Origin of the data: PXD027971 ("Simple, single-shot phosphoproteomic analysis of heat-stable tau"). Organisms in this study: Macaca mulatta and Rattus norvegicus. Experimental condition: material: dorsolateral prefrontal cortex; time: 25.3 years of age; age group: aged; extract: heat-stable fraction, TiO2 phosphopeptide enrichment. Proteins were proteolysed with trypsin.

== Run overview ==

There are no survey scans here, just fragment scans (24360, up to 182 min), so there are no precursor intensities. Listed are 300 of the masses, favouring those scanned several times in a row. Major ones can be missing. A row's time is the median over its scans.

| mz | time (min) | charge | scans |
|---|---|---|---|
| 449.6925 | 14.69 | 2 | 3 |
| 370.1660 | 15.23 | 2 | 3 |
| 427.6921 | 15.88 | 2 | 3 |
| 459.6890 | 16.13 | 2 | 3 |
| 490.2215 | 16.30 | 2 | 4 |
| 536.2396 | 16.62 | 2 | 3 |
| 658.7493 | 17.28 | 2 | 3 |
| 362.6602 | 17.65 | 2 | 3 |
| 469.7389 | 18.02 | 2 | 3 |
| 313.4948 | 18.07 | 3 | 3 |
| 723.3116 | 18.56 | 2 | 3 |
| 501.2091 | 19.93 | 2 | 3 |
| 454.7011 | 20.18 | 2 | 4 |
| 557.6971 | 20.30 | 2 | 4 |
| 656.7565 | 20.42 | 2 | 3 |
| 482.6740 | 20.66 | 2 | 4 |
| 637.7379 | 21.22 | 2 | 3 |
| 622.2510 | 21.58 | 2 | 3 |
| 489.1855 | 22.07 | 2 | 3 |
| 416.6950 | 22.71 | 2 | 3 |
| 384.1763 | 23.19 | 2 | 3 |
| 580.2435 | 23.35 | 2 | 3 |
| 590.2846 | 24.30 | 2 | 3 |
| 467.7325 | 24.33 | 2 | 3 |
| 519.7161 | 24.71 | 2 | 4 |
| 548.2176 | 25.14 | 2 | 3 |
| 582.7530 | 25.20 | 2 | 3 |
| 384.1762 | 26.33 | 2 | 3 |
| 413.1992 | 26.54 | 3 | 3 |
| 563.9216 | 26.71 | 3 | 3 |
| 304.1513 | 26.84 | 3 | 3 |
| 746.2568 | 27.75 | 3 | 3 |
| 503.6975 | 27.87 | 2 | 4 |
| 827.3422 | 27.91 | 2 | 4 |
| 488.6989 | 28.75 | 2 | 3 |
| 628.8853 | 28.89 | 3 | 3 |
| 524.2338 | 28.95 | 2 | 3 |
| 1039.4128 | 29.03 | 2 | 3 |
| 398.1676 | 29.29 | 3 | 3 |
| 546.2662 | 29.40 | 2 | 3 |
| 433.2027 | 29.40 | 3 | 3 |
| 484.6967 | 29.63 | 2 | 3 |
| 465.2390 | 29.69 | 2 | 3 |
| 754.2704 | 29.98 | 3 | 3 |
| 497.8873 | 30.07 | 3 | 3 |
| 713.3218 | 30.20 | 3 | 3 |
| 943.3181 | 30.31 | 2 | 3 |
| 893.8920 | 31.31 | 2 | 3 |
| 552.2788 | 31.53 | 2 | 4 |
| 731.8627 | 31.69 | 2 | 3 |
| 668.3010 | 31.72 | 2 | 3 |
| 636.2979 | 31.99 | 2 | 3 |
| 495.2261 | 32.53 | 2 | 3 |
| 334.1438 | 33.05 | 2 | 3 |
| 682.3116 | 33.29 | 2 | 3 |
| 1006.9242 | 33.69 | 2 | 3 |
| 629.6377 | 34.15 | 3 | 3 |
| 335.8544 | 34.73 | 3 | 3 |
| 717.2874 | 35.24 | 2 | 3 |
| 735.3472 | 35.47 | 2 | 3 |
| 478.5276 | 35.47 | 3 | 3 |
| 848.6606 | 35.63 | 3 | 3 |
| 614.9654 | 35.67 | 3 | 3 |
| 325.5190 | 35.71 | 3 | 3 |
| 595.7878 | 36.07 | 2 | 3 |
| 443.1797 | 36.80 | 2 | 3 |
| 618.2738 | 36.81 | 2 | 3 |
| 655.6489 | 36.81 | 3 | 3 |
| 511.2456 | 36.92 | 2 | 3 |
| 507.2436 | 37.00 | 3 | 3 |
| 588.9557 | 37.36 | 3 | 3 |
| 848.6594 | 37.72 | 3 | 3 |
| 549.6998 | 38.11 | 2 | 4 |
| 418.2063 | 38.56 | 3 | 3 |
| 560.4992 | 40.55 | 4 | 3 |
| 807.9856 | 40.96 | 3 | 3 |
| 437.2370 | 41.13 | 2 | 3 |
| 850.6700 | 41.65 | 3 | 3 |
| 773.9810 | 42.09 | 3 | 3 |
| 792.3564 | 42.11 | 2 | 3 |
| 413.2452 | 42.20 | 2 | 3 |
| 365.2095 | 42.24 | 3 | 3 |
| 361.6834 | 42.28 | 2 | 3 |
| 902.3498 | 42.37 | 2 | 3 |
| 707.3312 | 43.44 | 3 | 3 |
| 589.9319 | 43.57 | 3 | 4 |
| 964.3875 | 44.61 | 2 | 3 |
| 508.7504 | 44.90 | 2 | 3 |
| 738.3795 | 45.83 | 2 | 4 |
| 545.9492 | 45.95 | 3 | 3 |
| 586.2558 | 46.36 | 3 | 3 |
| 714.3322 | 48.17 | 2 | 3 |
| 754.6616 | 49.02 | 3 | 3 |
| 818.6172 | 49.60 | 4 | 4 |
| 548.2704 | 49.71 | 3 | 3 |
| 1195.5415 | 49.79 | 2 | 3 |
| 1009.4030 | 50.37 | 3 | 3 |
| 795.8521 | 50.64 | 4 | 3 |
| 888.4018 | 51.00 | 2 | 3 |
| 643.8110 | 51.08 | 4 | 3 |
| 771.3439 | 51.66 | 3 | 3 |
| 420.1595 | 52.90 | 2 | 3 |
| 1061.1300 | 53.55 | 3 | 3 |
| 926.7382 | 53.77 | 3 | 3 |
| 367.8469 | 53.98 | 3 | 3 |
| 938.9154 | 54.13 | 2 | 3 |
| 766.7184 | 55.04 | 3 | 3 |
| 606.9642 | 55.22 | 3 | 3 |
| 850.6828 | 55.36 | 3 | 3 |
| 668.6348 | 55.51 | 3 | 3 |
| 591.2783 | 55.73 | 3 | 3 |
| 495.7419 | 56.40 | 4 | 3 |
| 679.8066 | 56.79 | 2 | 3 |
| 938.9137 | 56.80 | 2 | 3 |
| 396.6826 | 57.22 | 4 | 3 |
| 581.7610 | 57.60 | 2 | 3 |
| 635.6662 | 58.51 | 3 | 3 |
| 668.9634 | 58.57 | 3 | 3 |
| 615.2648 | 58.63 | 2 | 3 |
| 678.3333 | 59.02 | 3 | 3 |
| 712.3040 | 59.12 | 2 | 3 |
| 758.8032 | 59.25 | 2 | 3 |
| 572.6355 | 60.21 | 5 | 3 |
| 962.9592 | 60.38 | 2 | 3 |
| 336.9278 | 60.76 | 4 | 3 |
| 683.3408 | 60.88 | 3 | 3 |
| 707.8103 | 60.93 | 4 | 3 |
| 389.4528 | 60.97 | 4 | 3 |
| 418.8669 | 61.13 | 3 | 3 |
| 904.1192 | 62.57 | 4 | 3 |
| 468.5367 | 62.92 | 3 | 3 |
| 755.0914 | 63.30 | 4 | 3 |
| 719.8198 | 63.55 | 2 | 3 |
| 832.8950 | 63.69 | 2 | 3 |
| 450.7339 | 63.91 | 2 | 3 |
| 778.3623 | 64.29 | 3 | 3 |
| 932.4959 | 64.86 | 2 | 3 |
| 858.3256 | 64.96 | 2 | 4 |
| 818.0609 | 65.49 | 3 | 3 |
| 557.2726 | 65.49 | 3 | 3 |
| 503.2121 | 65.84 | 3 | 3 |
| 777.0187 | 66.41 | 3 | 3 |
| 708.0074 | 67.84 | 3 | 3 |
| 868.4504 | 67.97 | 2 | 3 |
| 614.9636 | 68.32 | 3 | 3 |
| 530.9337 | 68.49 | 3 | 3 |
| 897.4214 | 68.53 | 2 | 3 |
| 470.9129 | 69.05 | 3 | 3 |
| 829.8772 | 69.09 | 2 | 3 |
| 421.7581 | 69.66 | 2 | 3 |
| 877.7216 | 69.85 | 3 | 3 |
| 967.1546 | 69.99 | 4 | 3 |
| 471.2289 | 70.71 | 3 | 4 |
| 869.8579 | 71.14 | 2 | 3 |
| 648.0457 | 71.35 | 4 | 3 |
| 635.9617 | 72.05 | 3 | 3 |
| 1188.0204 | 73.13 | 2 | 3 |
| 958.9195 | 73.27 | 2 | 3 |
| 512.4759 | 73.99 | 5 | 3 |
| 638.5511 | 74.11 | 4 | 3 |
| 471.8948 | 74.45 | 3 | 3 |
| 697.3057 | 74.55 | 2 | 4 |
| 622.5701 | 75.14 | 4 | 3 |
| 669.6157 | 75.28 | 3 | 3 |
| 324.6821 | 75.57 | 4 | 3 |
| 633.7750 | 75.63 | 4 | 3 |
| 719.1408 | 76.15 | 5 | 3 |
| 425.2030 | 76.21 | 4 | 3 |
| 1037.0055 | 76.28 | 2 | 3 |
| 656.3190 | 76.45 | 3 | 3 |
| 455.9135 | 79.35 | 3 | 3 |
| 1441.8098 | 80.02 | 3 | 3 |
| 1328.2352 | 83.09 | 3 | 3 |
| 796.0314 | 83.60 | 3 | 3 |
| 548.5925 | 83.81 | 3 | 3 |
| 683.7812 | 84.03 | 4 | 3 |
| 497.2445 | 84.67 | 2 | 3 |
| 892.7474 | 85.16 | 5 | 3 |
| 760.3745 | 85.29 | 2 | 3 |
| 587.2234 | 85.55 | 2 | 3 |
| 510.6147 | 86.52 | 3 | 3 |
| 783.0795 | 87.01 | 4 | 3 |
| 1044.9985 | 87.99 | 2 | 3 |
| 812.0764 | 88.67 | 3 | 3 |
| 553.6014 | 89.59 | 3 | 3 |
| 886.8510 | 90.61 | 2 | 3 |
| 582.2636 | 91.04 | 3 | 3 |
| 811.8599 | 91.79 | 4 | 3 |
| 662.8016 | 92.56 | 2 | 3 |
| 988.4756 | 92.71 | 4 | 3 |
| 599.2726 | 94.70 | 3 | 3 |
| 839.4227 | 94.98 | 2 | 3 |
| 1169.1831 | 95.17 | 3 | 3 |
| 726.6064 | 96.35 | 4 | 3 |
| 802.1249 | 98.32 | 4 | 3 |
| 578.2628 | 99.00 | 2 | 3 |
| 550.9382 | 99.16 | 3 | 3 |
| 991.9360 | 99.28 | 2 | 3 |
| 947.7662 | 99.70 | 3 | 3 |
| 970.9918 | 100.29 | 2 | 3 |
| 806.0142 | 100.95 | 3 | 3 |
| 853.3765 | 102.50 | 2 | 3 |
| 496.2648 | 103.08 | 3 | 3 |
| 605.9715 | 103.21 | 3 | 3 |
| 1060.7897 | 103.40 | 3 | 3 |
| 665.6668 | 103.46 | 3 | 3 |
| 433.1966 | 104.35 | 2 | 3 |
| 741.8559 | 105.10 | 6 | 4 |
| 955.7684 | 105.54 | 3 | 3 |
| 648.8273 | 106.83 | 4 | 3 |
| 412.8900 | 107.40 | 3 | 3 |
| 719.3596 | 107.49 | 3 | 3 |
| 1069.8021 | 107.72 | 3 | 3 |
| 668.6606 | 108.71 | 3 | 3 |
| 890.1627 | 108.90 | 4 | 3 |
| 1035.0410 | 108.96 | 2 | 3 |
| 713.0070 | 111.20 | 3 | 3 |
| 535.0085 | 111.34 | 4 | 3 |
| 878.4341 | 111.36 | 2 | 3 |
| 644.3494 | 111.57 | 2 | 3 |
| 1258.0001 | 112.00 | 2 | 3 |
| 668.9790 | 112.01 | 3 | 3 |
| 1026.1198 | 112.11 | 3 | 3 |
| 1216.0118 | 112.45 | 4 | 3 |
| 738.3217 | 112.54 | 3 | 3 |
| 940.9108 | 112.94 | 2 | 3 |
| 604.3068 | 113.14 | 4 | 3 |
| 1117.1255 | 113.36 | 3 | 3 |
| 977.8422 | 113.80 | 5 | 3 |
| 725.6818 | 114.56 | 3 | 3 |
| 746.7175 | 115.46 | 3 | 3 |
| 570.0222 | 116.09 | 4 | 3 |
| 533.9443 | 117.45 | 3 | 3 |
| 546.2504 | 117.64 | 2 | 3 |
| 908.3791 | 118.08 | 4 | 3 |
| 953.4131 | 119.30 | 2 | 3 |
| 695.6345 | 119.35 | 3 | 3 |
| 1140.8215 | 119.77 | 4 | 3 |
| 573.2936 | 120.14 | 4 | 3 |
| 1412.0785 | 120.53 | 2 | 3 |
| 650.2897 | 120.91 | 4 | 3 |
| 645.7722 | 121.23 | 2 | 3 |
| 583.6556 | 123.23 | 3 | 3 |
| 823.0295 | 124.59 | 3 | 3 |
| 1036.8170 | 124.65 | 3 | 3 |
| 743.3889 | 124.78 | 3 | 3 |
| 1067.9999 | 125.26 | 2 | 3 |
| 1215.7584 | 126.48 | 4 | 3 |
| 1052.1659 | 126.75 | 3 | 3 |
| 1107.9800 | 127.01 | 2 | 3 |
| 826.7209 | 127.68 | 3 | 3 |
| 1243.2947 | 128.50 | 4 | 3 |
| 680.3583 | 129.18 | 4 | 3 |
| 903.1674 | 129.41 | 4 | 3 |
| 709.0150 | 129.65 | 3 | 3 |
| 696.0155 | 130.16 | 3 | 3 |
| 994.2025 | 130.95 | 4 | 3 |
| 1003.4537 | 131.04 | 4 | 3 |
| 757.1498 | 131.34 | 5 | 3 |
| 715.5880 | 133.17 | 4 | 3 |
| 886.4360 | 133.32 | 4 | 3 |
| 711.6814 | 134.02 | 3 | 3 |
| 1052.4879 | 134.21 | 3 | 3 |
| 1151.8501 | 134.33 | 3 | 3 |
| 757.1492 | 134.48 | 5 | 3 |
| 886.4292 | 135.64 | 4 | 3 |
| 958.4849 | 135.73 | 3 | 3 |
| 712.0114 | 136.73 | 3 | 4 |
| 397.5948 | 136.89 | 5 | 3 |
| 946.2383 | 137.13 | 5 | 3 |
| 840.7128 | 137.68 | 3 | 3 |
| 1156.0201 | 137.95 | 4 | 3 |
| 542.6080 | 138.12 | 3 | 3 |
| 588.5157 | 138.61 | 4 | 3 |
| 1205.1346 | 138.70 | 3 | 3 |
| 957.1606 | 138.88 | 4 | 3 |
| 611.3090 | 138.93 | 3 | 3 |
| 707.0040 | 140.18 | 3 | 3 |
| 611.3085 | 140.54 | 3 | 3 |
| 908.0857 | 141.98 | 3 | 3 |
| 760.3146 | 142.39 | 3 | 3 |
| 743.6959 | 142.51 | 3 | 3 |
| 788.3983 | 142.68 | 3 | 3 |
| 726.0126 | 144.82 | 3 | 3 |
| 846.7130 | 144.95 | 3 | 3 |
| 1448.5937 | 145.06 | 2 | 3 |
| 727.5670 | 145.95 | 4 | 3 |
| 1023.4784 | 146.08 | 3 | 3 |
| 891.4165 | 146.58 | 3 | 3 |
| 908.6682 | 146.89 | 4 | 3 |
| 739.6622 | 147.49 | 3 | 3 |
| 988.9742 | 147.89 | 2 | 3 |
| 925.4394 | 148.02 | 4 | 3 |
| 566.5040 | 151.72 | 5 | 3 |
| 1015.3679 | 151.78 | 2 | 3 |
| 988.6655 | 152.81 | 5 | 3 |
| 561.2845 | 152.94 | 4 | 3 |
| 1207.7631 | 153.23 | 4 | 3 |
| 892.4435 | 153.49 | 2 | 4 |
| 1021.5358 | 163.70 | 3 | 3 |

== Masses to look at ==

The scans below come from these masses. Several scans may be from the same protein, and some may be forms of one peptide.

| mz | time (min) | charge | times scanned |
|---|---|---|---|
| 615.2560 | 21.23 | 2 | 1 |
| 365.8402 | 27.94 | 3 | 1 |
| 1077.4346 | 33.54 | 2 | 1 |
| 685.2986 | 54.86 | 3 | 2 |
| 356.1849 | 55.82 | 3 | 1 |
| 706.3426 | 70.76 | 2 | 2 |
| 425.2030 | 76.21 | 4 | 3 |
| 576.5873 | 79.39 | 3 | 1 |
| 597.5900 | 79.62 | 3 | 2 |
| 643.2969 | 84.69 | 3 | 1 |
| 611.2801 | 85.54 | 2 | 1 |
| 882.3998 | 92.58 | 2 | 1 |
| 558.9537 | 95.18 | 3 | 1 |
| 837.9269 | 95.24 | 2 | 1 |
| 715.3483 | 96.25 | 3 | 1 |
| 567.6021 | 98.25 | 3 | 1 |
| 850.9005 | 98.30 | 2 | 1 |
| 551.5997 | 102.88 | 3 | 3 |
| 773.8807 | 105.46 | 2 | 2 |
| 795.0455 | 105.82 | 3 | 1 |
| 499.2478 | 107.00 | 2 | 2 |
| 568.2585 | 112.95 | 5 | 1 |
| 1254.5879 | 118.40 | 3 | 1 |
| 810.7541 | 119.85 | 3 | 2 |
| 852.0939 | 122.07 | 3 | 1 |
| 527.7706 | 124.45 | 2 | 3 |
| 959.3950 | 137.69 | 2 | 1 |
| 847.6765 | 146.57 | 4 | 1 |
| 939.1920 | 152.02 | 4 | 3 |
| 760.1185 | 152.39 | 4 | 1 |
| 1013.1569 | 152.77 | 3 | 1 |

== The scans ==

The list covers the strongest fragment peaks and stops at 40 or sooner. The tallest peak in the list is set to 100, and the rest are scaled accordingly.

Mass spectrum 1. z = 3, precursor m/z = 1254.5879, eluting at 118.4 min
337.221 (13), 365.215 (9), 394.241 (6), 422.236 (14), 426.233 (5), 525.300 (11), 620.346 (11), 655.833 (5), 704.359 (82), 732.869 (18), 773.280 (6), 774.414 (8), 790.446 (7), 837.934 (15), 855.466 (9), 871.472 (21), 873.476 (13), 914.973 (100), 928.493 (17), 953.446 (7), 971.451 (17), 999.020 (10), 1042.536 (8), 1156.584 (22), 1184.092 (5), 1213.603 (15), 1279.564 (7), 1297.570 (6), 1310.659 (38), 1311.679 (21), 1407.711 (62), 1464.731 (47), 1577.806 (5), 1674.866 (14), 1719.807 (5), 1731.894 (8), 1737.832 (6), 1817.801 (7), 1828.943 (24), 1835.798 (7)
What each peak is: 620.35 (y6); 774.41 (y8 +PG); 871.47 (y9 +P); 928.49 (y10 +G); 1156.58 (y12 +PM); 1213.60 (y13 +G); 1310.66 (y14 +P); 655.83 (y14(2+)); 1407.71 (y15 +P); 704.36 (y15(2+)); 1464.73 (y16 +G); 732.87 (y16(2+)); 1577.81 (y17 +L); 1674.87 (y18 +P); 837.93 (y18(2+)); 1731.89 (y19 +G); 1828.94 (y20 +P); 914.97 (y20(2+)); 999.02 (y22(2+) +PA); 1042.54 (y23(2+) +S); 1184.09 (y26(2+) +PAD); 525.30 (b5-H3PO4); 790.45 (b8-H3PO4); 971.45 (b9-H3PO4); 1297.57 (b12-H3PO4); 1835.80 (b18-H3PO4); 365.22 (internal PGPL); 422.24 (internal PGPLG)
Suggested sequence: EKVVS[Phospho]PPAT[Phospho]PDNPADSPAPGPLGPPGPMGPPGPPGPPR, probability 0.95

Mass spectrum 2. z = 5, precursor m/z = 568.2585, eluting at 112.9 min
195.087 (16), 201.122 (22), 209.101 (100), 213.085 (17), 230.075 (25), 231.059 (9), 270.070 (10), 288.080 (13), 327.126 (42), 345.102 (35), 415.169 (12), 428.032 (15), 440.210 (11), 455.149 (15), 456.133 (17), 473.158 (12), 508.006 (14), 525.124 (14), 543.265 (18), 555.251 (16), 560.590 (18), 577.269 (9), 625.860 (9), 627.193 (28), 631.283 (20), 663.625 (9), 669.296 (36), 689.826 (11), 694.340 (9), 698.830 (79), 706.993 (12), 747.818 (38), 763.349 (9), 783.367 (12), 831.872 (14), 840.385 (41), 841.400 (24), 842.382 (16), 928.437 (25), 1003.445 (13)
What each peak is: 195.09 (b2 +HG); 415.17 (b4 +GY); 543.27 (b5 +K); 842.38 (b8 +PSD); 783.37 (b14(2+)); 840.39 (b15(2+) +N); 560.59 (b15(3+)); 631.28 (b17(3+) +PD); 1003.45 (b18(2+) +N); 669.30 (b18(3+)); 706.99 (b19(3+) +L); 831.87 (b15-NH3(2+)); 230.08 (internal GGD); 288.08 (internal GDD); 327.13 (internal NPD); 345.10 (internal GGDD); 440.21 (internal DLNP)
Suggested sequence: HGGYKPSDEHKTDLNPDNLQGGDDLD, probability 0.85

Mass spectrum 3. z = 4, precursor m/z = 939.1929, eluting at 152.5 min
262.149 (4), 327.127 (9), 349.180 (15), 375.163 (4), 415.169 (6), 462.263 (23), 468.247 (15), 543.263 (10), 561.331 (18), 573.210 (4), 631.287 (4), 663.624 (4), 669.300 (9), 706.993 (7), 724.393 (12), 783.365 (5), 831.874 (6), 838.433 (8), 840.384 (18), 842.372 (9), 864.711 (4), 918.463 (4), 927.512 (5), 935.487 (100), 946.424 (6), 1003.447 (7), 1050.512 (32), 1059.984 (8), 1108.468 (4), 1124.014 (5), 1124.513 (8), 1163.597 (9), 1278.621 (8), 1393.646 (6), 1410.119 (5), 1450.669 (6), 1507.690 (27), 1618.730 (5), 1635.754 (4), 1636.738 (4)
Relative to scan 2, the neutral mass is about 916.49 Da heavier. Shared peaks include scan 2's b5, b8, b14(2+), b15(2+), b17(3+), b18(2+), b18(3+) and b19(3+).
What each peak is: 262.15 (y2 +SR); 349.18 (y3 +S); 462.26 (y4 +L); 561.33 (y5 +V); 724.39 (y6 +Y); 838.43 (y7 +N); 935.49 (y8 +P); 468.25 (y8(2+)); 1050.51 (y9 +D); 1163.60 (y10 +L); 1278.62 (y11 +D); 1393.65 (y12 +D); 1450.67 (y13 +G); 1507.69 (y14 +G); 1635.75 (y15 +Q); 415.17 (b4); 543.26 (b5 +K); 842.37 (b8 +PSD); 1108.47 (b10 +EH); 783.37 (b14(2+)); 840.38 (b15(2+) +N); 946.42 (b17(2+) +PD); 631.29 (b17(3+)); 1003.45 (b18(2+) +N); 669.30 (b18(3+)); 1059.98 (b19(2+) +L); 706.99 (b19(3+)); 1124.01 (b20(2+) +Q); 1410.12 (b26(2+)); 918.46 (y8-NH3); 1618.73 (y15-NH3); 831.87 (b15-NH3(2+)); 327.13 (internal NPD); 375.16 (internal PNY); 1124.51 (b20(2+) iso1)
Suggested sequence: HGGYKPSDEHKTDLNPDNLQGGDDLDPNYVLSSR, probability 0.99

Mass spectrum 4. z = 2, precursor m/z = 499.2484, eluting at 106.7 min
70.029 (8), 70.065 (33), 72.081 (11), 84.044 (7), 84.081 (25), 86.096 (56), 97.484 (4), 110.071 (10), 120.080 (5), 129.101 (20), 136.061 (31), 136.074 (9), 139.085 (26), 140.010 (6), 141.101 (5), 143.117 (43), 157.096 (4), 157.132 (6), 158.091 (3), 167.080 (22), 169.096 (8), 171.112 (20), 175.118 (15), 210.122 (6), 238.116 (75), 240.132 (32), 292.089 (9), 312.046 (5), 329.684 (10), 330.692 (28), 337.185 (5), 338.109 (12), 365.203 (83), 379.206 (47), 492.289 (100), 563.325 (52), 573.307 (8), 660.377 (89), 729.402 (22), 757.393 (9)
What each peak is: 175.12 (y1 +R); 379.21 (y3 +GF); 492.29 (y4 +L); 563.33 (y5 +A); 660.38 (y6 +P); 330.69 (y6(2+)); 171.11 (b2 +GL); 338.11 (b3 +S[Phospho]); 158.09 (y1-NH3); 729.40 (y7-H3PO4); 365.20 (y7-H3PO4(2+)); 240.13 (b3-H3PO4); 337.19 (b4-H3PO4); 143.12 (a2); 141.10 (internal PA-CO); 169.10 (internal PA); 70.07 (Imm-P); 86.10 (Imm-L/I); 120.08 (Imm-F)
Suggested sequence: GLS[Phospho]PALGFR, probability 0.99

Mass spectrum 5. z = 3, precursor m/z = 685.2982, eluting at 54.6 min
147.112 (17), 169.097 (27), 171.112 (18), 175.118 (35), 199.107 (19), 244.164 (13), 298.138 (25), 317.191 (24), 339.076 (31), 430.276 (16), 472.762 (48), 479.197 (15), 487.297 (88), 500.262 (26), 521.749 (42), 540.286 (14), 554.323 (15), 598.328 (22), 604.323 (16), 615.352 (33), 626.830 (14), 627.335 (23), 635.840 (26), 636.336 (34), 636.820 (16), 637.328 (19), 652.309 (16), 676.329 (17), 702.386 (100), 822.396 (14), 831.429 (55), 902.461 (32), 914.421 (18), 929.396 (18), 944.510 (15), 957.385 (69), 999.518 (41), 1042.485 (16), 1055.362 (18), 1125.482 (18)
What each peak is: 175.12 (y1 +R); 317.19 (y3 +AA); 430.28 (y4 +L); 487.30 (y5 +G); 615.35 (y6 +Q); 702.39 (y7 +S); 831.43 (y8 +E); 902.46 (y9 +A); 999.52 (y10 +P); 500.26 (y10(2+)); 822.40 (y15(2+)); 1055.36 (b9); 598.33 (y6-NH3); 914.42 (y17-H3PO4(2+)); 957.39 (b9-H3PO4); 479.20 (b9-H3PO4(2+)); 1125.48 (b11-H3PO4); 169.10 (internal PA); 171.11 (internal GL); 298.14 (internal EPA)
Suggested sequence: GAS[Phospho]DTEREEPAESQGLAAR, probability 0.98

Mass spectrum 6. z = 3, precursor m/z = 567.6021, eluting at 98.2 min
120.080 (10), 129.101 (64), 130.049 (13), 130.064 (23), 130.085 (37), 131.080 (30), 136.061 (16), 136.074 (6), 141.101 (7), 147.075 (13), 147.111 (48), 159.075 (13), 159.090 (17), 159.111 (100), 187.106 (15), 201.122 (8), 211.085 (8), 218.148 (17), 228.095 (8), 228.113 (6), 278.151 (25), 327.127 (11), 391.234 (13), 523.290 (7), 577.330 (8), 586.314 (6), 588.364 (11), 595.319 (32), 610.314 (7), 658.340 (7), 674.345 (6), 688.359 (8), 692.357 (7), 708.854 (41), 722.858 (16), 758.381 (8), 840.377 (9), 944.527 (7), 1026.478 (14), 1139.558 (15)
What each peak is: 147.11 (y1 +K); 218.15 (y2 +A); 588.36 (y5 +KEI); 944.53 (y8 +DQL); 523.29 (y9(2+) +T); 595.32 (y11(2+) +GS); 688.36 (y12(2+) +W); 159.08 (b2 +SA); 129.10 (y1-H2O); 130.09 (y1-NH3); 201.12 (y2-NH3); 586.31 (y11-H2O(2+)); 722.86 (y13-H3PO4(2+)); 758.38 (y14-H3PO4(2+)); 228.10 (b3-H3PO4); 131.08 (a2); 159.09 (Imm-W)
Suggested sequence: SAS[Phospho]WGSTDQLKEIAK, probability 0.95

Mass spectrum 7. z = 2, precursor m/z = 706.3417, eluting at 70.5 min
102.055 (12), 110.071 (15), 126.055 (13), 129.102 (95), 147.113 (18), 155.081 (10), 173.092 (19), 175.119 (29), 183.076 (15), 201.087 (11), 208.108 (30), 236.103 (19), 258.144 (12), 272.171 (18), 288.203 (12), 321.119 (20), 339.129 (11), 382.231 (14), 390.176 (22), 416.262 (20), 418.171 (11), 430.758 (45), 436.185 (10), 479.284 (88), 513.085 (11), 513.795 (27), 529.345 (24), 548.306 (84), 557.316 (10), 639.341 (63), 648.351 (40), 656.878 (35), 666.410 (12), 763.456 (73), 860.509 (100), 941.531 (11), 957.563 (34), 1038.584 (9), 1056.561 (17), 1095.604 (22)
What each peak is: 175.12 (y1 +R); 288.20 (y2 +L); 416.26 (y3 +Q); 529.35 (y4 +I); 666.41 (y5 +H); 763.46 (y6 +P); 382.23 (y6(2+)); 860.51 (y7 +P); 430.76 (y7(2+)); 957.56 (y8 +P); 479.28 (y8(2+)); 201.09 (b2 +EA); 513.80 (y9-H3PO4(2+)); 557.32 (y10-H3PO4(2+)); 183.08 (b2-H2O); 102.06 (a1); 173.09 (a2); 110.07 (Imm-H)
Suggested sequence: EASS[Phospho]PPPHIQLR, probability 0.98

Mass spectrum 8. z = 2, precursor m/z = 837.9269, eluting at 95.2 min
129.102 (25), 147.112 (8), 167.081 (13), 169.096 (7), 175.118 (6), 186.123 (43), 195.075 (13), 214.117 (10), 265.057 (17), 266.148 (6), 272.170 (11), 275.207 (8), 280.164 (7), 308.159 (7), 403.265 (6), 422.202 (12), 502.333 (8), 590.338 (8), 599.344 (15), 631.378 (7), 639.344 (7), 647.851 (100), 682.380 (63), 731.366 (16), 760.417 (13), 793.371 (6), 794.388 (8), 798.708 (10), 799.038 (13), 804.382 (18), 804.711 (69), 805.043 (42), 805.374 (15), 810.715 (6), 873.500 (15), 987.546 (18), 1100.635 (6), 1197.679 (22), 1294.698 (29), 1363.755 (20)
What each peak is: 147.11 (y1 +K); 275.21 (y2 +K); 403.27 (y3 +Q); 502.33 (y4 +V); 631.38 (y5 +E); 760.42 (y6 +E); 873.50 (y7 +L); 987.55 (y8 +N); 1100.64 (y9 +L); 1197.68 (y10 +P); 599.34 (y10(2+)); 731.37 (y12(2+) +PS[Phospho]); 214.12 (b2 +NV); 129.10 (y1-H2O); 1363.76 (y12-H3PO4); 682.38 (y12-H3PO4(2+)); 186.12 (a2)
Suggested sequence: NVPS[Phospho]PLNLEEVQKK, probability 0.99

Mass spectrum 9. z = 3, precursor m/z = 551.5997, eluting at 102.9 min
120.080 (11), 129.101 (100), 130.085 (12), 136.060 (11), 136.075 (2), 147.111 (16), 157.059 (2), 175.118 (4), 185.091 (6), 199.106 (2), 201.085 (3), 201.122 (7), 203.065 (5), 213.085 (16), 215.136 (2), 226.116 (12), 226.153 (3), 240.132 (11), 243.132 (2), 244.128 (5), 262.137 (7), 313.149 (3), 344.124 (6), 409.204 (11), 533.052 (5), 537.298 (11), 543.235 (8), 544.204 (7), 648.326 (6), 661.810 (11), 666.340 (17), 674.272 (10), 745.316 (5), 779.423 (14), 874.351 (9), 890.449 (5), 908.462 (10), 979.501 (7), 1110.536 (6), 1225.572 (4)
What each peak is: 147.11 (y1 +K); 262.14 (y2 +D); 409.20 (y3 +F); 537.30 (y4 +K); 666.34 (y5 +E); 779.42 (y6 +I); 908.46 (y7 +E); 979.50 (y8 +A); 1110.54 (y9 +M); 1225.57 (y10 +D); 661.81 (y11(2+) +P); 203.07 (b2 +SD); 543.24 (b5 +KPD); 674.27 (b6 +M); 745.32 (b7 +A); 874.35 (b8 +E); 129.10 (y1-H2O); 130.09 (y1-NH3); 244.13 (y2-H2O); 648.33 (y5-H2O); 890.45 (y7-H2O); 313.15 (b3-H2O); 185.09 (internal PD-CO); 201.09 (internal AE); 213.09 (internal PD); 215.14 (internal EI-CO); 226.15 (internal KP); 243.13 (internal EI); 344.12 (internal PDM); 544.20 (internal PDMAE); 120.08 (Imm-F)
Suggested sequence: SDKPDMAEIEKFDK, probability 0.99

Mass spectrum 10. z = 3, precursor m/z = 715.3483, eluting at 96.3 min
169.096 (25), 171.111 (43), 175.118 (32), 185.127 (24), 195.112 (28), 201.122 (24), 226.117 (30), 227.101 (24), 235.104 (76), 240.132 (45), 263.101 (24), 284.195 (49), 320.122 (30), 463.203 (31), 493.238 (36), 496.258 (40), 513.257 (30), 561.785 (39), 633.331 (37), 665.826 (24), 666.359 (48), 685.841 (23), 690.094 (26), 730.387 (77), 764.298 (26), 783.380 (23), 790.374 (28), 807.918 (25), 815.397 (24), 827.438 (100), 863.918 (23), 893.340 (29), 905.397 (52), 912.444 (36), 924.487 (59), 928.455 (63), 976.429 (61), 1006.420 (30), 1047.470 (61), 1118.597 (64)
What each peak is: 175.12 (y1 +R); 633.33 (y5); 730.39 (y6 +P); 827.44 (y7 +P); 924.49 (y8 +P); 1118.60 (y10 +PP); 263.10 (b2 +DF); 320.12 (b3 +G); 928.46 (b9-H3PO4); 513.26 (b10-H3PO4(2+)); 561.79 (b11-H3PO4(2+)); 235.10 (a2); 171.11 (internal GL); 195.11 (internal PP)
Suggested sequence: DFGLGQRAT[Phospho]PPPPPPPTYR, probability 0.99

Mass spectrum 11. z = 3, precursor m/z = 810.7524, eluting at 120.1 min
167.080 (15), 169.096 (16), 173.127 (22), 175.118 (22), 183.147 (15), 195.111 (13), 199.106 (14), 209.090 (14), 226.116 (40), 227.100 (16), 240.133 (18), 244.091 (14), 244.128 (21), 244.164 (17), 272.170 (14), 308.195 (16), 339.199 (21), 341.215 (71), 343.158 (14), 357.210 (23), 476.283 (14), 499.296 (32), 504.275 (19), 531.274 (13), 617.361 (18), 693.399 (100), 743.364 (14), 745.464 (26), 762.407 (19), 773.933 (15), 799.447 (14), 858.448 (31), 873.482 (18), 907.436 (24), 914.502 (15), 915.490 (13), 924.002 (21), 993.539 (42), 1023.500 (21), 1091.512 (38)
What each peak is: 175.12 (y1 +R); 272.17 (y2 +P); 499.30 (y4 +NL); 693.40 (y6 +PP); 907.44 (y17(2+)); 244.13 (b2 +DK); 357.21 (b3 +I); 504.28 (b4 +F); 617.36 (b5 +L); 1023.50 (b19(2+)); 873.48 (y8-H3PO4); 858.45 (y17-H3PO4(2+)); 226.12 (b2-H2O); 227.10 (b2-NH3); 339.20 (b3-H2O); 476.28 (a4); 195.11 (internal PP)
Suggested sequence: DKIFLPSGSLADKSPT[Phospho]PPNLPR, probability 0.55; or DKIFLPSGSLADKS[Phospho]PTPPNLPR, probability 0.35
Too few site-determining ions to place the modification firmly.

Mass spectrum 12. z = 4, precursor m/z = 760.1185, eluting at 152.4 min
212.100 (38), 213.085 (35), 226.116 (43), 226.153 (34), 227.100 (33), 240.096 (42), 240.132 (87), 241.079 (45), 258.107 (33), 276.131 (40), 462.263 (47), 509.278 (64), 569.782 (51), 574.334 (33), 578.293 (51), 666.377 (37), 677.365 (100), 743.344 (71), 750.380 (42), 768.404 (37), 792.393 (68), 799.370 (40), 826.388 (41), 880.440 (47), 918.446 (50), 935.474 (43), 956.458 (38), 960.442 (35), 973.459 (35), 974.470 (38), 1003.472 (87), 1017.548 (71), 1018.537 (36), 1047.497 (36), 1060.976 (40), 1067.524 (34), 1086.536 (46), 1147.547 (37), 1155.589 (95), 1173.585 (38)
What each peak is: 677.37 (y6); 792.39 (y7 +D); 1017.55 (y9 +PK); 509.28 (y9(2+)); 743.34 (y13(2+)); 1003.47 (y17(2+)); 1060.98 (y18(2+) +D); 956.46 (y24(3+)); 1147.55 (b10); 1173.59 (y11-H3PO4); 799.37 (y14-NH3(2+)); 918.45 (b16-H2O(2+))
Suggested sequence: VAEQTFIKDDYLETISS[Phospho]PKDFGLGQR, probability 0.70; or VAEQTFIKDDYLETIS[Phospho]SPKDFGLGQR, probability 0.15
Too few site-determining ions to place the modification firmly.

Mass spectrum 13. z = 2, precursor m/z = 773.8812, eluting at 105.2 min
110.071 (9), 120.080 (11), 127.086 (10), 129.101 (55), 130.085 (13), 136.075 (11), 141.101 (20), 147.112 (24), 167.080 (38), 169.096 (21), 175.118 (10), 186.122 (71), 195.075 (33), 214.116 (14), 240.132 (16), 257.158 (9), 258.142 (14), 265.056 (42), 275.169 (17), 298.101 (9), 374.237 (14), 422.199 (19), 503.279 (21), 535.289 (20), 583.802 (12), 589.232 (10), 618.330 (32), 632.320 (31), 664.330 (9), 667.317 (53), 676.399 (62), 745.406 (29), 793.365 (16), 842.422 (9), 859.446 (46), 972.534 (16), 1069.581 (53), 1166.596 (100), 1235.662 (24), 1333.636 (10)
Against scan 8, the neutral mass is about 128.09 Da lighter. Recurring here: that scan's b2 and y1. Moved by the same mass: scan 8's y3 to 275.17 (y2 here), y4 to 374.24 (y3 here), y5 to 503.28 (y4 here), y6 to 632.32 (y5 here), y7 to 745.41 (y6 here).
What each peak is: 147.11 (y1 +K); 275.17 (y2 +Q); 374.24 (y3 +V); 503.28 (y4 +E); 632.32 (y5 +E); 745.41 (y6 +L); 859.45 (y7 +N); 972.53 (y8 +L); 1069.58 (y9 +P); 535.29 (y9(2+)); 1333.64 (y11 +PS[Phospho]); 667.32 (y11(2+)); 214.12 (b2 +NV); 129.10 (y1-H2O); 130.09 (y1-NH3); 257.16 (y2-H2O); 258.14 (y2-NH3); 842.42 (y7-NH3); 1235.66 (y11-H3PO4); 618.33 (y11-H3PO4(2+)); 186.12 (a2); 265.06 (internal PS[Phospho]); 589.23 (internal PS[Phospho]PLN)
Suggested sequence: NVPS[Phospho]PLNLEEVQK, probability 0.99

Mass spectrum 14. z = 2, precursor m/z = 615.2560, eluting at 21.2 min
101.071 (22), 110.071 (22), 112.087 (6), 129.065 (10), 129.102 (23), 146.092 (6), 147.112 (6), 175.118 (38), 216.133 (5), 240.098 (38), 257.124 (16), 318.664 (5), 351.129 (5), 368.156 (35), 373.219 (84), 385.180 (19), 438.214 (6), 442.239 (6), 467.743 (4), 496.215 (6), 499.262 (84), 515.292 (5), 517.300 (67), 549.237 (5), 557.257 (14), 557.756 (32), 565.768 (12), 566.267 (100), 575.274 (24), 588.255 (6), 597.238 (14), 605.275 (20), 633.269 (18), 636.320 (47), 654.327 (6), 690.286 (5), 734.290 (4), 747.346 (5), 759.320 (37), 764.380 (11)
What each peak is: 175.12 (y1 +R); 373.22 (y3 +PT); 597.24 (y5 +GS[Phospho]); 734.29 (y6 +H); 240.10 (b2 +[Gln->pyro-Glu]-QQ); 368.16 (b3 +Q); 496.22 (b4 +Q); 633.27 (b5 +H); 690.29 (b6 +G); 442.24 (y4-H3PO4); 499.26 (y5-H3PO4); 636.32 (y6-H3PO4); 318.66 (y6-H3PO4(2+)); 764.38 (y7-H3PO4); 351.13 (b3-NH3); 759.32 (b7-H3PO4); 605.28 (a5); 566.27 (p-H3PO4(2+)); 257.12 (internal QQ); 385.18 (internal QQQ); 101.07 (Imm-Q); 110.07 (Imm-H); 112.09 (Imm-R-NH3)
Suggested sequence: [Gln->pyro-Glu]-QQQQHGS[Phospho]PTR, probability 0.99

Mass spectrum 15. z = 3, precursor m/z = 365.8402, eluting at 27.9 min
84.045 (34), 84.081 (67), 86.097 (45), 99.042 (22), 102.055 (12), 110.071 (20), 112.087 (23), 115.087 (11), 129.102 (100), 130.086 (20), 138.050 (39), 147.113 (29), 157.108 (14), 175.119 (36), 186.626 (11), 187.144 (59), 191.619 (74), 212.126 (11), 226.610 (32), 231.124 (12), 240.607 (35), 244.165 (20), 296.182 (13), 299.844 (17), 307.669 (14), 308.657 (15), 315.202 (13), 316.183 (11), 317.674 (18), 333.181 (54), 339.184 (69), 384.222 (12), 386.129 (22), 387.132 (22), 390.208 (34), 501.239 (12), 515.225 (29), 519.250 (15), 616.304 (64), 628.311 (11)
What each peak is: 175.12 (y1 +R); 390.21 (y3 +QS); 519.25 (y4 +E); 616.30 (y5 +P); 308.66 (y5(2+)); 157.11 (b2(2+) +RR); 240.61 (b3(2+) +S[Phospho]); 501.24 (y4-H2O); 296.18 (b2-NH3); 191.62 (b3-H3PO4(2+)); 333.18 (p-H3PO4(3+)); 84.05 (Imm-E-H2O); 102.06 (Imm-E); 112.09 (Imm-R-NH3)
Suggested sequence: RRS[Phospho]PEQSR, probability 0.99

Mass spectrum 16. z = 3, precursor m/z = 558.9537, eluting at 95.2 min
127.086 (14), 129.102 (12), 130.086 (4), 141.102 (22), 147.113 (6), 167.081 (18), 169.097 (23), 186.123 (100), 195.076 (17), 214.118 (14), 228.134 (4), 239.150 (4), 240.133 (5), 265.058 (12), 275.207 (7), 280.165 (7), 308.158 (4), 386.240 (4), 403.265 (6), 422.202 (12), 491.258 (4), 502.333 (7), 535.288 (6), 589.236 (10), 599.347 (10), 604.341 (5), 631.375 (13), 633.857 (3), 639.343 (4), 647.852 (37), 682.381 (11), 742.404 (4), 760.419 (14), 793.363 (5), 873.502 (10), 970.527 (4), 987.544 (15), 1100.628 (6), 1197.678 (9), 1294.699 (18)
The same neutral mass as scan 8, in a different charge state and at about the same time. Shared peaks include that scan's y4, y5, y6, y7, y8, y9, y10 and y10(2+).
What each peak is: 147.11 (y1 +K); 275.21 (y2 +K); 403.27 (y3 +Q); 502.33 (y4 +V); 631.38 (y5 +E); 760.42 (y6 +E); 873.50 (y7 +L); 987.54 (y8 +N); 1100.63 (y9 +L); 1197.68 (y10 +P); 599.35 (y10(2+)); 214.12 (b2 +NV); 129.10 (y1-H2O); 130.09 (y1-NH3); 386.24 (y3-NH3); 742.40 (y6-H2O); 970.53 (y8-NH3); 633.86 (y11-H3PO4(2+)); 682.38 (y12-H3PO4(2+)); 186.12 (a2); 228.13 (internal LN); 265.06 (internal PS[Phospho]); 589.24 (internal PS[Phospho]PLN)
Suggested sequence: NVPS[Phospho]PLNLEEVQKK, probability 0.99

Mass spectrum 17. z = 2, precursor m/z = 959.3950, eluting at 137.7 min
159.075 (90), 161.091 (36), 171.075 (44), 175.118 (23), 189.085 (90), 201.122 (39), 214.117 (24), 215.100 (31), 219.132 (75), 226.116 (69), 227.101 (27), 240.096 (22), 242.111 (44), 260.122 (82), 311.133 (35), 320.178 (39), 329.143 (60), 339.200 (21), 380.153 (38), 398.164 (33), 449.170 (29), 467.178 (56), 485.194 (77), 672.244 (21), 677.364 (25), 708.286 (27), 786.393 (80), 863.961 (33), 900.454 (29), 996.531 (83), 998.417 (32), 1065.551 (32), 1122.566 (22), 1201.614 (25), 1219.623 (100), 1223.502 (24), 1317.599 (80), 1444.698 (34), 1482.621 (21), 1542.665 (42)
What each peak is: 219.13 (y2 +SL); 320.18 (y3 +T); 786.39 (y7); 996.53 (y9 +PI); 1317.60 (y12 +PGS[Phospho]); 159.08 (b2 +SA); 260.12 (b3 +T); 201.12 (y2-H2O); 1065.55 (y10-H3PO4); 1122.57 (y11-H3PO4); 1219.62 (y12-H3PO4); 242.11 (b3-H2O); 329.14 (b4-H3PO4); 161.09 (internal TS-CO); 171.08 (internal TS-H2O); 189.09 (internal TS)
Suggested sequence: SATS[Phospho]SSPGS[Phospho]PIHSLETSL, probability 0.50; or SATSSS[Phospho]PGS[Phospho]PIHSLETSL, probability 0.30; or SAT[Phospho]SSSPGS[Phospho]PIHSLETSL, probability 0.05; or SATSS[Phospho]SPGS[Phospho]PIHSLETSL, probability 0.05
Too few site-determining ions to place the modification firmly.

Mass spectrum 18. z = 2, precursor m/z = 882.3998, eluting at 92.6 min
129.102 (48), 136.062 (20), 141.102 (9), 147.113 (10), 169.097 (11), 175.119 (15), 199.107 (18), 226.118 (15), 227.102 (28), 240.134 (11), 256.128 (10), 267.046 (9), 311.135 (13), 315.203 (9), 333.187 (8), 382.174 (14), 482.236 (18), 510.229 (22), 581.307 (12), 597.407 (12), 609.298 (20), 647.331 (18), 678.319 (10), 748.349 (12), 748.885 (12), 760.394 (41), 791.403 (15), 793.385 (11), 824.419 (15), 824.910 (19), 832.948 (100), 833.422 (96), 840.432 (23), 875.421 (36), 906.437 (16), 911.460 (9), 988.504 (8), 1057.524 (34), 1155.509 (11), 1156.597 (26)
What each peak is: 175.12 (y1 +R); 333.19 (y3 +GT); 760.39 (y7); 875.42 (y8 +D); 988.50 (y9 +L); 1155.51 (y10 +S[Phospho]); 510.23 (b5); 609.30 (b6 +V); 1057.52 (y10-H3PO4); 1156.60 (y11-H3PO4); 647.33 (y12-H3PO4(2+)); 240.13 (b3-H2O); 678.32 (b7-H3PO4); 791.40 (b8-H3PO4); 906.44 (b9-H3PO4); 482.24 (a5); 581.31 (a6)
Suggested sequence: GLSDHVS[Phospho]LDGQELGTR, probability 0.99

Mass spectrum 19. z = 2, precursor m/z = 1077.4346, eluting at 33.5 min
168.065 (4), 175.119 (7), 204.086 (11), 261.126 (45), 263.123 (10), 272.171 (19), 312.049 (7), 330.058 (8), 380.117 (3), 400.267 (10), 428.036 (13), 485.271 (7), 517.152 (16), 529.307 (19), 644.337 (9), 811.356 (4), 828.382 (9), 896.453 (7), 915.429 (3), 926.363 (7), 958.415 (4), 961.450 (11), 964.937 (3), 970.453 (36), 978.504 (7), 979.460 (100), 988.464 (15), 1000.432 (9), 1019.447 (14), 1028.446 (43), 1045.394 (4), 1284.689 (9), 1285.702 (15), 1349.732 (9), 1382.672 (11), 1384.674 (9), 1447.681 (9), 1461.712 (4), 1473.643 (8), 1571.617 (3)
What each peak is: 175.12 (y1 +R); 272.17 (y2 +P); 400.27 (y3 +K); 529.31 (y4 +E); 644.34 (y5 +D); 926.36 (y7 +S[Phospho]D); 1571.62 (y13); 828.38 (y7-H3PO4); 1000.43 (y9-H3PO4); 1473.64 (y13-H3PO4); 485.27 (b5-H3PO4); 1028.45 (p-H3PO4(2+))
Suggested sequence: KS[Phospho]SSISEEKGDS[Phospho]DDEKPR, probability 0.40; or KSS[Phospho]SISEEKGDS[Phospho]DDEKPR, probability 0.25; or KSSS[Phospho]ISEEKGDS[Phospho]DDEKPR, probability 0.20
Too few site-determining ions to place the modification firmly.

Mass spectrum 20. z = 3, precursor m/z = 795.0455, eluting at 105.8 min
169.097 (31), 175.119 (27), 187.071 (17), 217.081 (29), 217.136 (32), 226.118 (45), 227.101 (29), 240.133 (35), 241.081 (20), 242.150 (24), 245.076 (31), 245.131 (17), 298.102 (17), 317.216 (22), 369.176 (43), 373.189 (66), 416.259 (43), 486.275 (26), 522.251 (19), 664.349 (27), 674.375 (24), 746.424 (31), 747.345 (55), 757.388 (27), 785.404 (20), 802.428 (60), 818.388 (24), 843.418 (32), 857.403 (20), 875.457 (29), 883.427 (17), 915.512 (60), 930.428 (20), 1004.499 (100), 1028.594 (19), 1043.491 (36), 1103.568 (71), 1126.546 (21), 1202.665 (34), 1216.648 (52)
What each peak is: no ion series assigned
Suggested sequence: no reliable match

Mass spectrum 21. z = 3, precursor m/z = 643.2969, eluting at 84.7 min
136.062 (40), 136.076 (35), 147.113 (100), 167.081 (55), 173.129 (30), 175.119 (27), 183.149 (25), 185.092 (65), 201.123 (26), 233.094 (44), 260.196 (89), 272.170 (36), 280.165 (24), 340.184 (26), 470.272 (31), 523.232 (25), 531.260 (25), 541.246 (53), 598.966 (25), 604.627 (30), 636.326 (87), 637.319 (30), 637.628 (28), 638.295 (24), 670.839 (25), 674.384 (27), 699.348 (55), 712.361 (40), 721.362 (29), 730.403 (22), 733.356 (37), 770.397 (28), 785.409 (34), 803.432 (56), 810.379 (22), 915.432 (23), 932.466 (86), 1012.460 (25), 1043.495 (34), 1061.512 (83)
What each peak is: 147.11 (y1 +K); 260.20 (y2 +I); 674.38 (y5 +ERE); 803.43 (y6 +E); 932.47 (y7 +E); 1061.51 (y8 +E); 531.26 (y8(2+)); 636.33 (y10(2+) +PL); 785.41 (y6-H2O); 915.43 (y7-NH3); 1043.50 (y8-H2O); 670.84 (y11-H3PO4(2+)); 721.36 (y12-H3PO4(2+)); 233.09 (a2); 340.18 (internal PLE)
Suggested sequence: EMKTS[Phospho]PLEEEEREIK, probability 0.98

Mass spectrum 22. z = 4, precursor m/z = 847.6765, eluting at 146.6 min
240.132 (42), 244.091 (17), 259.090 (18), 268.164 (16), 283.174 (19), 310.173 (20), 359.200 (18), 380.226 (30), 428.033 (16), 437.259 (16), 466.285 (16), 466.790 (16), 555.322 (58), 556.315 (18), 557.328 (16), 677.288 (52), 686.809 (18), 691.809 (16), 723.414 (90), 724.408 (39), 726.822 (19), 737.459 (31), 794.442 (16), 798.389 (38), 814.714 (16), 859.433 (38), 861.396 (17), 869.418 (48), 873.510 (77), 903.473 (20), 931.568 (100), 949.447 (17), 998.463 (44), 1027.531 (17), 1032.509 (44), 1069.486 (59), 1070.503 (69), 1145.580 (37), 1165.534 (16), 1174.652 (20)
What each peak is: 737.46 (y7); 931.57 (y9 +PP); 466.29 (y9(2+)); 1145.58 (b22(2+)); 1174.65 (y12-H3PO4); 466.79 (y9(2+) iso1)
Suggested sequence: LPPGKPGVGDVSRPFS[Phospho]PPIHSSS[Phospho]PPPIAPLAR, probability 0.30; or LPPGKPGVGDVSRPFS[Phospho]PPIHS[Phospho]SSPPPIAPLAR, probability 0.10; or LPPGKPGVGDVS[Phospho]RPFSPPIHSSS[Phospho]PPPIAPLAR, probability 0.10; or LPPGKPGVGDVSRPFS[Phospho]PPIHSS[Phospho]SPPPIAPLAR, probability 0.05
Too few site-determining ions to place the modification firmly.

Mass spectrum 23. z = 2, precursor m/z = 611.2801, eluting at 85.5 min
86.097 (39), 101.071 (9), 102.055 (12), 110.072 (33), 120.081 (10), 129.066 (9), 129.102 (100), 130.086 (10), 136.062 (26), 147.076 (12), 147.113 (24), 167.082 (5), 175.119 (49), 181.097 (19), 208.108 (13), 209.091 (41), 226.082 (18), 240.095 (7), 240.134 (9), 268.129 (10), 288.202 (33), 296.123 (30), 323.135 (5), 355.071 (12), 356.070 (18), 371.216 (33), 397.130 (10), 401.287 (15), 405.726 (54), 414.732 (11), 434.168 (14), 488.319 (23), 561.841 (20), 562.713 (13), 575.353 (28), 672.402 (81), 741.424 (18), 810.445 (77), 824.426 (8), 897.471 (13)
What each peak is: 175.12 (y1 +R); 288.20 (y2 +I); 401.29 (y3 +I); 488.32 (y4 +S); 575.35 (y5 +S); 672.40 (y6 +P); 209.09 (b2 +[Gln->pyro-Glu]-QP); 296.12 (b3 +S); 741.42 (y7-H3PO4); 371.22 (y7-H3PO4(2+)); 414.73 (y8-H3PO4(2+)); 181.10 (a2); 268.13 (a3); 86.10 (Imm-L/I); 101.07 (Imm-Q)
Suggested sequence: [Gln->pyro-Glu]-QPSSS[Phospho]PSSIIR, probability 0.99

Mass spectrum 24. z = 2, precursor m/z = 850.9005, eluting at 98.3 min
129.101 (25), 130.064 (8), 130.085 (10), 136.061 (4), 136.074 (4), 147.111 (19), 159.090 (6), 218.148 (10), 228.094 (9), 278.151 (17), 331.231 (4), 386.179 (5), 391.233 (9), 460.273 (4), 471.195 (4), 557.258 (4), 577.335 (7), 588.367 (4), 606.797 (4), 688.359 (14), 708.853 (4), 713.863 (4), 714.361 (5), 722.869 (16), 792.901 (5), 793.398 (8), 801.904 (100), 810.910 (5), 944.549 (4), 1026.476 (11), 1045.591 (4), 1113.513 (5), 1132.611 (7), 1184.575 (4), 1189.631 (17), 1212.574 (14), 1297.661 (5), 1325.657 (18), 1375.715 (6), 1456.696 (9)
Same neutral mass as scan 6, at another charge and at about the same time. The peaks in common include that scan's y1, y2, y5 and y12(2+).
What each peak is: 147.11 (y1 +K); 218.15 (y2 +A); 331.23 (y3 +I); 460.27 (y4 +E); 588.37 (y5 +K); 1132.61 (y10); 1189.63 (y11 +G); 1375.72 (y12 +W); 688.36 (y12(2+)); 129.10 (y1-H2O); 130.09 (y1-NH3); 722.87 (y13-H3PO4(2+)); 228.09 (b3-H3PO4); 471.20 (b5-H3PO4); 1456.70 (b14-H3PO4); 801.90 (p-H3PO4(2+)); 159.09 (Imm-W)
Suggested sequence: SAS[Phospho]WGSTDQLKEIAK, probability 0.90; or S[Phospho]ASWGSTDQLKEIAK, probability 0.10
Too few site-determining ions to place the modification firmly.

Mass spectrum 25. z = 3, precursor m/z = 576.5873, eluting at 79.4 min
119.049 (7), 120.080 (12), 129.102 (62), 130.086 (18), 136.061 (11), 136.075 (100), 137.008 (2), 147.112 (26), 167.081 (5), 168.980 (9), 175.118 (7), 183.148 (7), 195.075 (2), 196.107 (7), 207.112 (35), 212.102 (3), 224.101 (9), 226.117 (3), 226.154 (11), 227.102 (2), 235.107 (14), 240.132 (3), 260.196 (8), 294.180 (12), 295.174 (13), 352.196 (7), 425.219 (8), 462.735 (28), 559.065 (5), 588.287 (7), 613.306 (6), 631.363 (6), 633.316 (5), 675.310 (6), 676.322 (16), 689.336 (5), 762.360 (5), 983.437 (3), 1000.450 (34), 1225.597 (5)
What each peak is: 147.11 (y1 +K); 294.18 (y2 +F); 425.22 (y3 +M); 588.29 (y4 +Y); 675.31 (y5 +S); 1000.45 (y8 +PNN); 1225.60 (y10 +PK); 613.31 (y10(2+)); 235.11 (b2 +YA); 129.10 (y1-H2O); 130.09 (y1-NH3); 207.11 (a2); 212.10 (internal PN); 226.15 (internal PK); 120.08 (Imm-F); 136.08 (Imm-Y)
Suggested sequence: YATS[Phospho]PKPNNSYMFK, probability 0.85; or YAT[Phospho]SPKPNNSYMFK, probability 0.15
Too few site-determining ions to place the modification firmly.

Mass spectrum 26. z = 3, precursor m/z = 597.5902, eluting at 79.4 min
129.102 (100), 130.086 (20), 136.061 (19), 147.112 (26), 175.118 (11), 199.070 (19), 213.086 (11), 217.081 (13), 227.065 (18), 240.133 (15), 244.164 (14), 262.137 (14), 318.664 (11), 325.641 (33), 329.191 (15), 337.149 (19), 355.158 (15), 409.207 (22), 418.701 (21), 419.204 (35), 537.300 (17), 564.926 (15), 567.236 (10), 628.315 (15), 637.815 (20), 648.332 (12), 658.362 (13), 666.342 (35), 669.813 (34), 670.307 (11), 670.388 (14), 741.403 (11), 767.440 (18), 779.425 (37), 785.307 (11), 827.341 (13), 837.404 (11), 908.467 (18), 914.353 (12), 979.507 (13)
Against scan 9, this peptide measures about 137.97 Da heavier. Recurring here: that scan's y1, y2, y3, y4, y5, y6, y7 and y8.
What each peak is: 147.11 (y1 +K); 262.14 (y2 +D); 409.21 (y3 +F); 537.30 (y4 +K); 666.34 (y5 +E); 779.43 (y6 +I); 908.47 (y7 +E); 979.51 (y8 +A); 669.81 (y11(2+) +PDM[Oxidation]); 129.10 (y1-H2O); 130.09 (y1-NH3); 648.33 (y5-H2O); 637.82 (y11-CH4SO(2+)); 227.07 (b2-H3PO4); 355.16 (b3-H3PO4); 567.24 (b5-H3PO4); 785.31 (b7-H3PO4); 914.35 (b8-H3PO4); 564.93 (p-H3PO4(3+)); 213.09 (internal PD)
Suggested sequence: [Acetyl]-S[Phospho]DKPDM[Oxidation]AEIEKFDK, probability 0.99

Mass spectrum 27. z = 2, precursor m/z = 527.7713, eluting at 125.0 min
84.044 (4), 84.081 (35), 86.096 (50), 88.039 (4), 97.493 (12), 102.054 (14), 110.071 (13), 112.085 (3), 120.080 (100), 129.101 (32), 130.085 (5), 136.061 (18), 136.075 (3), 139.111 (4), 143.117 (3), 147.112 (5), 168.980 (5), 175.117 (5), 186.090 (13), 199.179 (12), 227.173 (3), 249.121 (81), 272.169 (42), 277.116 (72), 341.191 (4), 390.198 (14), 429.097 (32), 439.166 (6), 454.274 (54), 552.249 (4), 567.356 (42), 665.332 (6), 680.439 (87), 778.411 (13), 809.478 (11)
What each peak is: no ion series assigned
Suggested sequence: no reliable match

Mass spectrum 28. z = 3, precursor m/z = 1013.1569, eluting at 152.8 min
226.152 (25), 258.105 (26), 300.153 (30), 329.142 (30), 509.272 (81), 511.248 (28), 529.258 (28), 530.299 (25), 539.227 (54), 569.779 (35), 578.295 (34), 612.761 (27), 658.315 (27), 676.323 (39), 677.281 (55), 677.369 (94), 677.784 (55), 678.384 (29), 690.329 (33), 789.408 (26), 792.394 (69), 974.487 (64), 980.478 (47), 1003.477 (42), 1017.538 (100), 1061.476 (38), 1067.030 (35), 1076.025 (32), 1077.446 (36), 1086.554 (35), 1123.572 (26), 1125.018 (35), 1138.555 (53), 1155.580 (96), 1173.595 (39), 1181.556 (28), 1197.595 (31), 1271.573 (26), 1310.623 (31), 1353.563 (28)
What each peak is: 530.30 (y5); 677.37 (y6 +F); 792.39 (y7 +D); 1017.54 (y9 +PK); 509.27 (y9(2+)); 1271.57 (y11 +SS[Phospho]); 1125.02 (y19(2+)); 1181.56 (y20(2+) +I); 300.15 (b3 +VAE); 529.26 (b5 +QT); 676.32 (b6 +F); 789.41 (b7 +I); 1310.62 (b11); 1086.55 (y10-H3PO4); 1173.60 (y11-H3PO4); 1076.03 (y19-H3PO4(2+)); 511.25 (b5-H2O); 658.32 (b6-H2O); 980.48 (p-H3PO4(3+)); 226.15 (internal PK); 258.11 (internal EQ); 329.14 (internal AEQ)
Suggested sequence: VAEQTFIKDDYLETISS[Phospho]PKDFGLGQR, probability 0.90

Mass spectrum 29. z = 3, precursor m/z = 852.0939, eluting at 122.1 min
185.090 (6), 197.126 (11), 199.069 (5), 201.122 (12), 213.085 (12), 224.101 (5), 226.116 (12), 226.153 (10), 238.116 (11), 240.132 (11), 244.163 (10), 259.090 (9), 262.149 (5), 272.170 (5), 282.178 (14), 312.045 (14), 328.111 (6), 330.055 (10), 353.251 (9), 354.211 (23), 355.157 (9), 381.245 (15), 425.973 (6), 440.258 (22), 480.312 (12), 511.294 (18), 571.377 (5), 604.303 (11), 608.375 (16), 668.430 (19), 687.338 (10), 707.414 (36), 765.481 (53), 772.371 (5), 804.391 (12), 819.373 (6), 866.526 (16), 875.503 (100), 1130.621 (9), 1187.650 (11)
What each peak is: 571.38 (y5); 668.43 (y6 +P); 765.48 (y7 +P); 866.53 (y8 +T); 282.18 (b3 +APL); 381.25 (b4 +V); 480.31 (b5 +V); 608.38 (b6 +Q); 353.25 (a4); 355.16 (internal QPE)
Suggested sequence: APLVVQPEQTAS[Phospho]EEETPPPLLTK, probability 0.60; or APLVVQPEQT[Phospho]ASEEETPPPLLTK, probability 0.25
Too few site-determining ions to place the modification firmly.

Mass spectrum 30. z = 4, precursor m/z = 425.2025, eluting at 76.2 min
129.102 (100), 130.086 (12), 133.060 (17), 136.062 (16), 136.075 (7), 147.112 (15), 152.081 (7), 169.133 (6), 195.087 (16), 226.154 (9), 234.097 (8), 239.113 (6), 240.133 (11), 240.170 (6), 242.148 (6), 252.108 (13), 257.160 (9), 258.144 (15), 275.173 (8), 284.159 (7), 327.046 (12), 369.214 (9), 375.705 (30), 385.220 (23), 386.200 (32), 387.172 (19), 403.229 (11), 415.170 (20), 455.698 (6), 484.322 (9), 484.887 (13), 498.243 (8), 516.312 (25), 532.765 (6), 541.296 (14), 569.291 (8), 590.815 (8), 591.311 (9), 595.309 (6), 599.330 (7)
What each peak is: 133.06 (y1 +N); 195.09 (b2 +HG); 252.11 (b3 +G); 415.17 (b4 +Y); 484.89 (b13(3+)); 234.10 (b3-H2O); 136.08 (Imm-Y)
Suggested sequence: HGGYKPSDEHKTDLN, probability 0.70

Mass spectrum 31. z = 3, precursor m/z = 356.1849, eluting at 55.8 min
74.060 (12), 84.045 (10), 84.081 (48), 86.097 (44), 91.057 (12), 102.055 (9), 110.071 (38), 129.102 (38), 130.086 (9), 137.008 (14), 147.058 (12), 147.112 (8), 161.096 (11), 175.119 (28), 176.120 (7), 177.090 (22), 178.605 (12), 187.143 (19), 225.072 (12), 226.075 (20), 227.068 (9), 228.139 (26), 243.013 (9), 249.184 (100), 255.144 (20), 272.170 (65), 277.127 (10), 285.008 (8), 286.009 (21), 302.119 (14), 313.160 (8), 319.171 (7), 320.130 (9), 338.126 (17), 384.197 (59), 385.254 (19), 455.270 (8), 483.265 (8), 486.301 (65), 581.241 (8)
What each peak is: 175.12 (y1 +R); 272.17 (y2 +P); 385.25 (y3 +L); 486.30 (y4 +T); 581.24 (b5); 255.14 (y2-NH3); 313.16 (b3-H3PO4); 384.20 (b4-H3PO4); 483.27 (b5-H3PO4); 74.06 (Imm-T); 86.10 (Imm-L/I); 176.12 (y1 iso1)
Suggested sequence: S[Phospho]RSAVTLPR, probability 0.55; or SRS[Phospho]AVTLPR, probability 0.45
Too few site-determining ions to place the modification firmly.

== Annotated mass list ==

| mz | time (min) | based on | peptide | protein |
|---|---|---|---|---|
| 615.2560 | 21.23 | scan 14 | [Gln->pyro-Glu]-QQQQHGS[Phospho]PTR | FAM117B |
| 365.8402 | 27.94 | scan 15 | RRS[Phospho]PEQSR | FAM117B |
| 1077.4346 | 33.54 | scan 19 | KS[Phospho]SSISEEKGDS[Phospho]DDEKPR (site uncertain) | ACIN1 |
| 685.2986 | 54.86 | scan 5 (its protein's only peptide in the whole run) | GAS[Phospho]DTEREEPAESQGLAAR | PHRF1 (rests on one peptide) |
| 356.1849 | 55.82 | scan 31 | S[Phospho]RSAVTLPR (site uncertain) | MAP7D1 |
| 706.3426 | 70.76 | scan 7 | EASS[Phospho]PPPHIQLR | ACIN1 |
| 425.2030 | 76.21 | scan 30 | HGGYKPSDEHKTDLN (uncertain) | CKB, if the peptide is right |
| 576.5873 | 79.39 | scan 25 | YATS[Phospho]PKPNNSYMFK (site uncertain) | FAM117B |
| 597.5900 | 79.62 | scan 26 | [Acetyl]-S[Phospho]DKPDM[Oxidation]AEIEKFDK | Tmsb4x |
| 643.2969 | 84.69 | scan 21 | EMKTS[Phospho]PLEEEEREIK | ACIN1 |
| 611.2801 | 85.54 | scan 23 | [Gln->pyro-Glu]-QPSSS[Phospho]PSSIIR | FAM117B |
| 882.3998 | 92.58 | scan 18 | GLSDHVS[Phospho]LDGQELGTR | SH3 domain-binding protein 5 (A0A8J8Y1G1) |
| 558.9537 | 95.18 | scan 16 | NVPS[Phospho]PLNLEEVQKK | SGIP1 |
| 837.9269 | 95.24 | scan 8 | NVPS[Phospho]PLNLEEVQKK | SGIP1 |
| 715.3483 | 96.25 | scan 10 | DFGLGQRAT[Phospho]PPPPPPPTYR | SGIP1 |
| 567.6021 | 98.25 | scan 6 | SAS[Phospho]WGSTDQLKEIAK | FAM117B |
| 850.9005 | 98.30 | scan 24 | SAS[Phospho]WGSTDQLKEIAK (site uncertain) | FAM117B |
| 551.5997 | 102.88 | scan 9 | SDKPDMAEIEKFDK | Tmsb4x |
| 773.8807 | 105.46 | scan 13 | NVPS[Phospho]PLNLEEVQK | SGIP1 |
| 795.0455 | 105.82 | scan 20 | unknown | - |
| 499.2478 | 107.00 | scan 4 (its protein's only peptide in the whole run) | GLS[Phospho]PALGFR | CABP1 (rests on one peptide) |
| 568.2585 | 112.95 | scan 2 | HGGYKPSDEHKTDLNPDNLQGGDDLD | CKB |
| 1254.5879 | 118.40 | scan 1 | EKVVS[Phospho]PPAT[Phospho]PDNPADSPAPGPLGPPGPMGPPGPPGPPR | SGIP1 |
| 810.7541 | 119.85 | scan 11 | DKIFLPSGSLADKSPT[Phospho]PPNLPR (site uncertain) | ARHGAP32 |
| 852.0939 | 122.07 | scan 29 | APLVVQPEQTAS[Phospho]EEETPPPLLTK (site uncertain) | ACIN1 |
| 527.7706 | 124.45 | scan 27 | unknown | - |
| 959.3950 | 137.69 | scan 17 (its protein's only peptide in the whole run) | SATS[Phospho]SSPGS[Phospho]PIHSLETSL (site uncertain) | Atp2b2 (or a close relative) (rests on one peptide) |
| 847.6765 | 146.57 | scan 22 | LPPGKPGVGDVSRPFS[Phospho]PPIHSSS[Phospho]PPPIAPLAR (only a guess) | SGIP1, if the peptide is right |
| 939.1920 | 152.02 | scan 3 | HGGYKPSDEHKTDLNPDNLQGGDDLDPNYVLSSR | CKB |
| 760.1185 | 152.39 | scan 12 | VAEQTFIKDDYLETISS[Phospho]PKDFGLGQR (site uncertain) | SGIP1 |
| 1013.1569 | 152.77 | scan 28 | VAEQTFIKDDYLETISS[Phospho]PKDFGLGQR | SGIP1 |

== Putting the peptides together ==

- Scans 1, 8, 10, 12, 13, 16 and 28: 5 peptides of SH3-containing GRB2-like protein 3-interacting protein 1 (SGIP1, F7HM60). These scans cover residues 331-420 of its 828 residues. Scan 22 may belong here too.
- Scans 2 and 3: 2 peptides of Creatine kinase B-type (CKB, A0A1D5RHN0). These scans cover residues 109-142 of its 393 residues. Scan 30 may belong here too.
- Scans 6, 14, 15, 23, 24 and 25: 5 peptides of Family with sequence similarity 117 member B (FAM117B, F7H8Y5). These scans cover residues 45-54, 176-183, 204-214, 269-283 and 452-465 of its 587 residues.
- Scans 7, 19, 21 and 29: 4 peptides of Apoptotic chromatin condensation inducer in the nucleus (ACIN1, A0A1D5QZ94). These scans cover residues 205-222, 360-374 and 398-432 of its 1340 residues.